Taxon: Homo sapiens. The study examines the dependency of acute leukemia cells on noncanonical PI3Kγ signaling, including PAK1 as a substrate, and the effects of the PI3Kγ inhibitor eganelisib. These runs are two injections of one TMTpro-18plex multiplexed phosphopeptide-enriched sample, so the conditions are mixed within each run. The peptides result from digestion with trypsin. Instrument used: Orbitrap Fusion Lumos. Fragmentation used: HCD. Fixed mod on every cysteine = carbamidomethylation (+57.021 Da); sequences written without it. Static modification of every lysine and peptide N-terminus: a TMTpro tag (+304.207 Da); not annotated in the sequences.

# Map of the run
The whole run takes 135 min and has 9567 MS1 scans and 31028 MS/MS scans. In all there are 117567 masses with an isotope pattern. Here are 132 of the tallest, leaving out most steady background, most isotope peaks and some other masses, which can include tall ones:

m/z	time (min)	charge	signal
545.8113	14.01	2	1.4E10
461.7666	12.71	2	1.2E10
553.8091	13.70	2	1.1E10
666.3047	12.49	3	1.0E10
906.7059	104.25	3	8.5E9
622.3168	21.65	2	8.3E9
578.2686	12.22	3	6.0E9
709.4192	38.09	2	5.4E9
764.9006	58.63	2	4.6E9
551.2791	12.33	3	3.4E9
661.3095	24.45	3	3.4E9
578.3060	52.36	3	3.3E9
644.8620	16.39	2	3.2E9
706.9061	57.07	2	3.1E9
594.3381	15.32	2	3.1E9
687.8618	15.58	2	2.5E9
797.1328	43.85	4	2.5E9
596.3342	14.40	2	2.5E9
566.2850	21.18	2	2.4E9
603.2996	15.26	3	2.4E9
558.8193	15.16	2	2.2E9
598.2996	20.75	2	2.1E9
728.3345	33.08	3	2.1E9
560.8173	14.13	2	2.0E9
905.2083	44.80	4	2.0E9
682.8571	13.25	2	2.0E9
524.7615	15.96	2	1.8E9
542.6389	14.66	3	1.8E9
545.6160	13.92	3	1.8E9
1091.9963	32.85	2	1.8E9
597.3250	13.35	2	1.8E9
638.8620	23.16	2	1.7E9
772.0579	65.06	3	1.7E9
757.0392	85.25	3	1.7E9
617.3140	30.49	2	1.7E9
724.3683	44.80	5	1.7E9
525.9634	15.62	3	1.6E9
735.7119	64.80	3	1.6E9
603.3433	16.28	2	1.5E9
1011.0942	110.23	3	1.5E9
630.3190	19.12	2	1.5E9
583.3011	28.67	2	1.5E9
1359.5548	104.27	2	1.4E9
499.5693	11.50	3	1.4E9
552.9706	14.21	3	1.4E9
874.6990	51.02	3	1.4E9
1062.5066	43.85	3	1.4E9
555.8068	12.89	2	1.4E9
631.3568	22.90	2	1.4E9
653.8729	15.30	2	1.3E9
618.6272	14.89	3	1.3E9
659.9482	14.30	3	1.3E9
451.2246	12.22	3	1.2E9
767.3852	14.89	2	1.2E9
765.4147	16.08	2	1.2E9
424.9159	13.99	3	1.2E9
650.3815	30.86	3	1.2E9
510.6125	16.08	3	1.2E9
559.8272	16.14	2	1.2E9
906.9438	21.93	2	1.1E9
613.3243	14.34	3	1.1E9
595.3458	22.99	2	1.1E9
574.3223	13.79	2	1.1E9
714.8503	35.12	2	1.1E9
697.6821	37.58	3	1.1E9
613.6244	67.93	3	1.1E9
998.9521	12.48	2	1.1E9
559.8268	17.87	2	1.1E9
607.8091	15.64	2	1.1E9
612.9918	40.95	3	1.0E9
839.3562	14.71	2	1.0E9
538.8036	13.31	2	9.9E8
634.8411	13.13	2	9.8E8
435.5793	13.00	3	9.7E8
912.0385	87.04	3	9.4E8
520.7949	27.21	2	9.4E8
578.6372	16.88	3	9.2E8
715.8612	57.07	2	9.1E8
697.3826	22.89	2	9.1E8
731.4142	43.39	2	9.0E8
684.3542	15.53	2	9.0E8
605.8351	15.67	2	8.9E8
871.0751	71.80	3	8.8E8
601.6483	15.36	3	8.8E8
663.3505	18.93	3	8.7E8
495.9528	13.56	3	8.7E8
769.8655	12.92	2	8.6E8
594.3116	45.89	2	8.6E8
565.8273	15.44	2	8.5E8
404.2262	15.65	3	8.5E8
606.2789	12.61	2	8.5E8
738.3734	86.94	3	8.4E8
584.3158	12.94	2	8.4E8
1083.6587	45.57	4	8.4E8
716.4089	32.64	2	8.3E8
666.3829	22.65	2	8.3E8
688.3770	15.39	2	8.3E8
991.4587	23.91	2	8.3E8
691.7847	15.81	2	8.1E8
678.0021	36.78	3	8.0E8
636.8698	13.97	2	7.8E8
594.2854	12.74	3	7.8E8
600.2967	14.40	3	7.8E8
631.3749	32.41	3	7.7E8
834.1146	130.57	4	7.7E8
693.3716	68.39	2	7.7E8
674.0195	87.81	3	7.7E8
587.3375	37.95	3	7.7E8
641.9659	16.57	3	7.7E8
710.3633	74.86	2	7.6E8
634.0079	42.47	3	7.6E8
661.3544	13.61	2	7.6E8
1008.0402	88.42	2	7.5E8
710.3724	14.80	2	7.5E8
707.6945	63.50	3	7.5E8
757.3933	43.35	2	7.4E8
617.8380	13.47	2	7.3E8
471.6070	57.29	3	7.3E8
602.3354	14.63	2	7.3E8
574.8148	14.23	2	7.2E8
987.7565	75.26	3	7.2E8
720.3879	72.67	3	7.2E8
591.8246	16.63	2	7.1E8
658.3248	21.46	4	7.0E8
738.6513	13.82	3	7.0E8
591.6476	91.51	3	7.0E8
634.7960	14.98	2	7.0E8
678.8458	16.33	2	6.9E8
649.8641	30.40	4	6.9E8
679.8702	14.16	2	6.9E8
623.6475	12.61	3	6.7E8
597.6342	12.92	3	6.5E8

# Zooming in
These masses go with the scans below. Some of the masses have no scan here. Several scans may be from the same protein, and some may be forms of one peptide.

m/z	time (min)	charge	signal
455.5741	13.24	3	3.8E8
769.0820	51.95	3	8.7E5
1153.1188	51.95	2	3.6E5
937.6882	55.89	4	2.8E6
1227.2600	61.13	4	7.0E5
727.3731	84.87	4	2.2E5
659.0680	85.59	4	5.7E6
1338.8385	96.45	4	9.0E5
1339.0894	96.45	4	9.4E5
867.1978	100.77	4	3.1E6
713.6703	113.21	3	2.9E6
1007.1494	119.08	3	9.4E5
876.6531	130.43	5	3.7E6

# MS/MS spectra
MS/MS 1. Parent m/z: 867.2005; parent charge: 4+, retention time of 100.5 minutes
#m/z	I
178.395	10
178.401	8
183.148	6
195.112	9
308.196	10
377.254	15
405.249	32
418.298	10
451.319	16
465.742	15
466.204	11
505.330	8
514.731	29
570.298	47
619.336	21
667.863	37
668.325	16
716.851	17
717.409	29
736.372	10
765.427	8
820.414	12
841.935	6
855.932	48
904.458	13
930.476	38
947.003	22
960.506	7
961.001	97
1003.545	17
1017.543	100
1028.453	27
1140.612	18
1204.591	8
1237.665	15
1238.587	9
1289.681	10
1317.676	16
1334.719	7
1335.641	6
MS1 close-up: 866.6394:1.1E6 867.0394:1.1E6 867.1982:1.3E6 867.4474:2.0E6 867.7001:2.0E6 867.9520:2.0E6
Peptide: LSPDPEERPGAEGAPLLPPPLPPPS(ph)PPGSGR
How sure: 0.90
Fragment matches: 195.112 internal PP; 308.196 internal LPP; 405.249 internal LPPP; 418.298 b1; 465.742 y10-H3PO4++; 466.204 y9++; 505.330 b2; 514.731 y10++; 570.298 y6; 619.336 y13-H3PO4++; 667.863 y14-H3PO4++; 668.325 y13++; 716.851 y14++; 717.409 b4; 736.372 y8-H3PO4; 820.414 b13++; 855.932 b14++; 904.458 b15++; 930.476 y10-H3PO4; 961.001 b16++; 1017.543 b17++; 1028.453 y10; 1140.612 y12-H3PO4; 1237.665 y13-H3PO4; 1238.587 y12; 1334.719 y14-H3PO4; 1335.641 y13

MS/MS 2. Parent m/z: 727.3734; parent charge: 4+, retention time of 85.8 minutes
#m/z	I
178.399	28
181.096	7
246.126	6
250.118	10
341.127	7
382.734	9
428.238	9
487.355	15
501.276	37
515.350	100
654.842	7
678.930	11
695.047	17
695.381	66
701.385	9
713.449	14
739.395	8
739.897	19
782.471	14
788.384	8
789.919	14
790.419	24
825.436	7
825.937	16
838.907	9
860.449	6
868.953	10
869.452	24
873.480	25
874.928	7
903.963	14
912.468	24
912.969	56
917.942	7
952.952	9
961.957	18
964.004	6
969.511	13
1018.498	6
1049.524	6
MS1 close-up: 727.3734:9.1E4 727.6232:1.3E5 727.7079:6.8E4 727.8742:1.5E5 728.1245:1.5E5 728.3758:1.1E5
Peptide: unidentified

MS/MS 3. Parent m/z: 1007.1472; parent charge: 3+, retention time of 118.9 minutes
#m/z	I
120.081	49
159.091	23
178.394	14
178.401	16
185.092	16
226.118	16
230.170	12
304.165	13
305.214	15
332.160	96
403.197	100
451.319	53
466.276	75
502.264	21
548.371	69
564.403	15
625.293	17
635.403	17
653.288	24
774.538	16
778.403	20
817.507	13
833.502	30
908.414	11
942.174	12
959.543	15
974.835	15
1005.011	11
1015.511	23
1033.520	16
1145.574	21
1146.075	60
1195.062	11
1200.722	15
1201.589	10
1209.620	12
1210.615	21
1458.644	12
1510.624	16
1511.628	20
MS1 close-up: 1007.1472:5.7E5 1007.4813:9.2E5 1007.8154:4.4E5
Peptide: EEETDENETEWLMEEIQLPPPR picked at isotope +1
How sure: 0.60
Fragment matches: 159.091 W immonium; 305.214 whole tag; 466.276 y4; 908.414 b5; 1209.620 y10; 1210.615 y10 M+1; 1510.624 b10; 1511.628 b10 M+1

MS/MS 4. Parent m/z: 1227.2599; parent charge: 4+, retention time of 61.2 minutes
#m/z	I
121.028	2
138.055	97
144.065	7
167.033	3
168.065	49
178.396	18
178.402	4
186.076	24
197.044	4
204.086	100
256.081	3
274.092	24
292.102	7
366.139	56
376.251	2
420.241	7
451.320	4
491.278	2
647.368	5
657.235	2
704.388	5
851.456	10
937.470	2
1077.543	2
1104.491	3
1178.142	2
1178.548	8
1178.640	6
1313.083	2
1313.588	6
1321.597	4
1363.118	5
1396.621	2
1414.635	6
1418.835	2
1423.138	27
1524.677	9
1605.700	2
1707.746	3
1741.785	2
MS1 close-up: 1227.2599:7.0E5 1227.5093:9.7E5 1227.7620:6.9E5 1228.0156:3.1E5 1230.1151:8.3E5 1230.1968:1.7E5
Peptide: DAGVGFPEYQEEDN(HexNAc5Hex5Fuc1NeuAc1)STYNFR picked at isotope +1
How sure: 0.90
Fragment matches: 138.055 HexNAc fragment; 144.065 HexNAc fragment; 168.065 HexNAc-2H2O; 186.076 HexNAc-H2O; 204.086 HexNAc; 274.092 NeuAc-H2O; 292.102 NeuAc; 366.139 HexHexNAc; 420.241 b1; 491.278 b2; 647.368 b4; 657.235 HexHexNAcNeuAc; 704.388 b5; 851.456 b6; 1077.543 b8; 1321.597 Y0++; 1423.138 Y1++; 1524.677 Y2++; 1605.700 Y3++; 1741.785 b13

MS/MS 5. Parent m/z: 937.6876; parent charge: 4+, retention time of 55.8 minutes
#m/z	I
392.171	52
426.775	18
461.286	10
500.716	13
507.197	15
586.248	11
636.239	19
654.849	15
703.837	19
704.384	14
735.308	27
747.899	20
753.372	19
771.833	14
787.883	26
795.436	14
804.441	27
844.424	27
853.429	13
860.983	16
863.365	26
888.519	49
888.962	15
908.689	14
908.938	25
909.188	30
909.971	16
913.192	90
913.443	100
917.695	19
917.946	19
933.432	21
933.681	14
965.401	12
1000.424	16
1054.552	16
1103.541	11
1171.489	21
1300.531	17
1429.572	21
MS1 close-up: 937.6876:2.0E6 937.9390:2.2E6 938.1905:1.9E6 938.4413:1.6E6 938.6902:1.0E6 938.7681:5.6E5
Peptide: KDS(ph)EEEVSLLGSQDIEEGNHQVEDGCR
How sure: 0.99
Fragment matches: 392.171 y3; 426.775 b2++; 461.286 b3-H3PO4++; 500.716 y8++; 507.197 y4; 586.248 y10++; 636.239 y5; 654.849 b6-H3PO4++; 703.837 b6++; 704.384 b7-H3PO4++; 735.308 y6; 747.899 b8-H3PO4++; 753.372 b7++; 771.833 y13++; 787.883 b8-H2O++; 804.441 b9-H3PO4++; 844.424 b9-H2O++; 853.429 b9++; 860.983 b10-H3PO4++; 863.365 y7; 909.971 b10++; 913.192 parent-H3PO4++++; 913.443 parent-H3PO4++++ M+1; 933.432 parent-NH3++++; 933.681 parent-NH3++++ M+1; 965.401 y17++; 1000.424 y8; 1054.552 b14-H3PO4++; 1103.541 b14++; 1171.489 y10; 1300.531 y11; 1429.572 y12

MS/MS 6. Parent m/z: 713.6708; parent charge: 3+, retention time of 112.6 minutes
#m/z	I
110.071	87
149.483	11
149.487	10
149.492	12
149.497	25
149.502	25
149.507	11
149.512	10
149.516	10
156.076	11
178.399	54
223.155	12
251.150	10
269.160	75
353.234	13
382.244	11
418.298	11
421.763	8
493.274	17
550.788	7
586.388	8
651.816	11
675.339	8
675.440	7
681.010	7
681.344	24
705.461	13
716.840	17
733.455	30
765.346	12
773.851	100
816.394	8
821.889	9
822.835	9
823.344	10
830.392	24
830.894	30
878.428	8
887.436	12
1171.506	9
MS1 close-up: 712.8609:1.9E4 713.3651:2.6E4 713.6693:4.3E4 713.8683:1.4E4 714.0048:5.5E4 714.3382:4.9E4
Peptide: LVS(ph)FHDDSDEDLLHI
How sure: 0.99
Fragment matches: 110.071 H immonium; 251.150 y2-H2O; 269.160 y2; 382.244 y3; 418.298 b1; 493.274 b6-H3PO4++; 550.788 b7-H3PO4++; 586.388 b3-H3PO4; 651.816 b9-H3PO4++; 681.010 parent-H3PO4+++; 733.455 b4-H3PO4; 773.851 b11-H3PO4++; 822.835 b11++; 823.344 b11++ M+1; 830.392 b12-H3PO4++; 830.894 b12-H3PO4++ M+1; 1171.506 y10

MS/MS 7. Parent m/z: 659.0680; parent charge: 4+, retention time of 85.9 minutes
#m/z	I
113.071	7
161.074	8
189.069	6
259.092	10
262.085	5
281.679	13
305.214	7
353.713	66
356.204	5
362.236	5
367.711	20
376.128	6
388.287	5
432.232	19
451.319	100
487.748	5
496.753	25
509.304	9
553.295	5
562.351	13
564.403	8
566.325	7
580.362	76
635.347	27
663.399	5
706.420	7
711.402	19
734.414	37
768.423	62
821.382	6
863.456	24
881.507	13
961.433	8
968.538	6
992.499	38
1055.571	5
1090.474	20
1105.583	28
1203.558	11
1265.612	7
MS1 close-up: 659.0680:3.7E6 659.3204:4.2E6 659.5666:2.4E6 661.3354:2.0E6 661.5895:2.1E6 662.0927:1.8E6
Peptide: GFGS(ph)VEELCTNSSLGMEK
How sure: 0.99
Fragment matches: 161.074 internal GM-CO; 189.069 internal GM; 259.092 internal EE; 262.085 internal CT; 281.679 y2-H2O++; 305.214 whole tag; 356.204 y3++; 362.236 b1; 376.128 internal CTN; 451.319 y1; 509.304 b2; 562.351 y2-H2O; 566.325 b3; 580.362 y2; 635.347 b4-H3PO4; 711.402 y3; 734.414 b5-H3PO4; 768.423 y4; 863.456 b6-H3PO4; 881.507 y5; 961.433 b6; 968.538 y6; 992.499 b7-H3PO4; 1055.571 y7; 1090.474 b7; 1105.583 b8-H3PO4; 1203.558 b8; 1265.612 b9-H3PO4

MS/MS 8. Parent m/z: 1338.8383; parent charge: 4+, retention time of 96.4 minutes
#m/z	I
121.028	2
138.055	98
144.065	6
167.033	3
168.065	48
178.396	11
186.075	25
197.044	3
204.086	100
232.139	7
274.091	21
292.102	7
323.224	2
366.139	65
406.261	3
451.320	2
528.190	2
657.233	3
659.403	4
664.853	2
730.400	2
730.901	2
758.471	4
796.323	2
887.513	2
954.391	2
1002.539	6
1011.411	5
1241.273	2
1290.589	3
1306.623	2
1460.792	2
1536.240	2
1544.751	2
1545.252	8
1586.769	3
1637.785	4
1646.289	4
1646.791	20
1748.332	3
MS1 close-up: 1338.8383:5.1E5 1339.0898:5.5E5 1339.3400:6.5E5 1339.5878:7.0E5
Peptide: TGPVVEDSGSLLLEYVN(HexNAc5Hex5Fuc1NeuAc1)GSACTTSDGR picked at isotope +1
How sure: 0.90
Fragment matches: 138.055 HexNAc fragment; 144.065 HexNAc fragment; 168.065 HexNAc-2H2O; 186.075 HexNAc-H2O; 204.086 HexNAc; 232.139 y2; 274.091 NeuAc-H2O; 292.102 NeuAc; 366.139 HexHexNAc; 406.261 b1; 528.190 Hex2HexNAc; 657.233 HexHexNAcNeuAc; 659.403 b4; 758.471 b5; 796.323 y7; 887.513 b6; 954.391 y9; 1002.539 b7; 1011.411 y10; 1544.751 Y0++; 1545.252 Y0++ M+1; 1646.289 Y1++; 1646.791 Y1++ M+1

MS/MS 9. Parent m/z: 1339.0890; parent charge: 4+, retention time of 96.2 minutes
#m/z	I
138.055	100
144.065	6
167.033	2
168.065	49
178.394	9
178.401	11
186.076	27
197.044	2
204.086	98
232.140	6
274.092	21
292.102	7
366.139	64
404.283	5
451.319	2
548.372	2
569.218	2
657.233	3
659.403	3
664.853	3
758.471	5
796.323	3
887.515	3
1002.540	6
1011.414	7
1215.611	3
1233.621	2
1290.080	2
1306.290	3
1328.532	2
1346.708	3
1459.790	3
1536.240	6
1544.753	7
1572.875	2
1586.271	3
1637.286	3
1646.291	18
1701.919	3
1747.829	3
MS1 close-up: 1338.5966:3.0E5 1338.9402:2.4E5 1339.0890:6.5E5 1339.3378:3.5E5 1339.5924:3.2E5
Peptide: TGPVVEDSGSLLLEYVNGSACTTSDGR, glycosylated (about 2264 Da of glycan, composition uncertain), taking the precursor as the M+1 isotope peak
How sure: 0.90
Fragment matches: 138.055 HexNAc fragment; 144.065 HexNAc fragment; 168.065 HexNAc-2H2O; 186.076 HexNAc-H2O; 204.086 HexNAc; 232.140 y2; 366.139 HexHexNAc; 659.403 b4; 758.471 b5; 796.323 y7; 887.515 b6; 1002.540 b7; 1011.414 y10; 1215.611 b10-H2O; 1233.621 b10; 1346.708 b11; 1459.790 b12; 1544.753 Y0++; 1572.875 b13; 1646.291 Y1++; 1701.919 b14; 1747.829 Y2++

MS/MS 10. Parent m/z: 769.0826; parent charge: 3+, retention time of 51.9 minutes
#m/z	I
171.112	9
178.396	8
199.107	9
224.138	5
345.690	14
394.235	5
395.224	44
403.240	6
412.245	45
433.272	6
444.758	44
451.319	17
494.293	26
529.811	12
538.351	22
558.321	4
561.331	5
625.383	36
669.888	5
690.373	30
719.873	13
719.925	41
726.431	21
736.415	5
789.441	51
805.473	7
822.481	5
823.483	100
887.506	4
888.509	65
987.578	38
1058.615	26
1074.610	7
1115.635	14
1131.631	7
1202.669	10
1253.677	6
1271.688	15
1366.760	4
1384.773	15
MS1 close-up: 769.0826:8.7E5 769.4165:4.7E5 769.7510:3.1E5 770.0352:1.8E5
Peptide: QQEVVVAGSS(ph)LPTSSK
How sure: 0.85
Other contenders: QQEVVVAGS(ph)SLPTSSK, 0.10
Positional isomers that this scan does not fully resolve.
Fragment matches, assuming the first: 171.112 internal VA; 199.107 internal PT; 403.240 y5-H2O++; 412.245 y5++; 433.272 b1; 451.319 y1; 538.351 y2; 561.331 b2; 625.383 y3; 690.373 b3; 726.431 y4; 736.415 parent-H3PO4+++; 789.441 b4; 805.473 y5-H2O; 823.483 y5; 888.509 b5; 987.578 b6; 1058.615 b7; 1115.635 b8; 1202.669 b9; 1271.688 b10-H3PO4; 1384.773 b11-H3PO4

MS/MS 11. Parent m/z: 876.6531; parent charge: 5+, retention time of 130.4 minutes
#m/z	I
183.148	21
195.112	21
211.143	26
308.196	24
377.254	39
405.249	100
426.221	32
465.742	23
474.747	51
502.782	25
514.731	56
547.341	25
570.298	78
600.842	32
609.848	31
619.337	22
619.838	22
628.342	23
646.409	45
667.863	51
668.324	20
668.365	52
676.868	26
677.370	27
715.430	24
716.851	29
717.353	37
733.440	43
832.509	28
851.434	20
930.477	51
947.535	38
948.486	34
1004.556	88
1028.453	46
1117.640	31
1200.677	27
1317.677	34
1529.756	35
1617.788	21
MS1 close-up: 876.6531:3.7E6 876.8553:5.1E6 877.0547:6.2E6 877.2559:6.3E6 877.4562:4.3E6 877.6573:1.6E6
Relative to scan 1, this peptide measures about 913.46 Da heavier. Shared peaks include that scan's y6, y10, y10++, y13++ and y14++.
Peptide: LEVSVDGLTLSPDPEERPGAEGAPLLPPPLPPPS(ph)PPGSGR
How sure: 0.90
Fragment matches: 183.148 internal PL-CO; 195.112 internal PP; 211.143 internal PL; 308.196 internal LPP; 405.249 internal LPPP; 465.742 y10-H3PO4++; 514.731 y10++; 547.341 b2; 570.298 y6; 619.337 y13-H3PO4++; 619.838 y13-H3PO4++ M+1; 646.409 b3; 667.863 y14-H3PO4++; 668.324 y13++; 668.365 y14-H3PO4++ M+1; 715.430 b4-H2O; 716.851 y14++; 717.353 y14++ M+1; 733.440 b4; 832.509 b5; 930.477 y10-H3PO4; 947.535 b6; 1004.556 b7; 1028.453 y10; 1117.640 b8; 1200.677 b9-H2O

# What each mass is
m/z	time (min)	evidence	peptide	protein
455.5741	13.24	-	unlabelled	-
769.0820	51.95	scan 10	QQEVVVAGSS(ph)LPTSSK (site uncertain)	ACBD3
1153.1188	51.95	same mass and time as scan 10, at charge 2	QQEVVVAGSS(ph)LPTSSK (site uncertain)	ACBD3
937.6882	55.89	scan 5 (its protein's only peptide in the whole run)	KDS(ph)EEEVSLLGSQDIEEGNHQVEDGCR	ATP6V0A2 (rests on one peptide)
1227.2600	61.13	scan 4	DAGVGFPEYQEEDN(HexNAc5Hex5Fuc1NeuAc1)STYNFR picked at isotope +1	IGF2R
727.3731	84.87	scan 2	unlabelled	-
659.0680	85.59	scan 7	GFGS(ph)VEELCTNSSLGMEK	ERCC6L
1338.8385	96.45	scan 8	TGPVVEDSGSLLLEYVN(HexNAc5Hex5Fuc1NeuAc1)GSACTTSDGR picked at isotope +1	IGF2R
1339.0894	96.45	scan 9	TGPVVEDSGSLLLEYVNGSACTTSDGR carrying about 2264 Da of N-glycan of unsettled composition, taking the precursor as the M+1 isotope peak	IGF2R
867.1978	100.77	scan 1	LSPDPEERPGAEGAPLLPPPLPPPS(ph)PPGSGR	ACBD3
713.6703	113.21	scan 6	LVS(ph)FHDDSDEDLLHI	IGF2R
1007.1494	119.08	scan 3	EEETDENETEWLMEEIQLPPPR picked at isotope +1 (uncertain)	IGF2R, if the peptide is right
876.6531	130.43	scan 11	LEVSVDGLTLSPDPEERPGAEGAPLLPPPLPPPS(ph)PPGSGR	ACBD3

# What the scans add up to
- Scans 1, 10 and 11: 3 peptides of Golgi resident protein GCP60 (ACBD3, Q9H3P7). These scans cover residues 10-49 and 307-322 of its 528 residues.
- Scans 4, 6, 8 and 9: 3 peptides of Cation-independent mannose-6-phosphate receptor (IGF2R, P11717). These scans cover residues 734-753, 855-881 and 2477-2491 of its 2491 residues. Scan 3 may belong here too.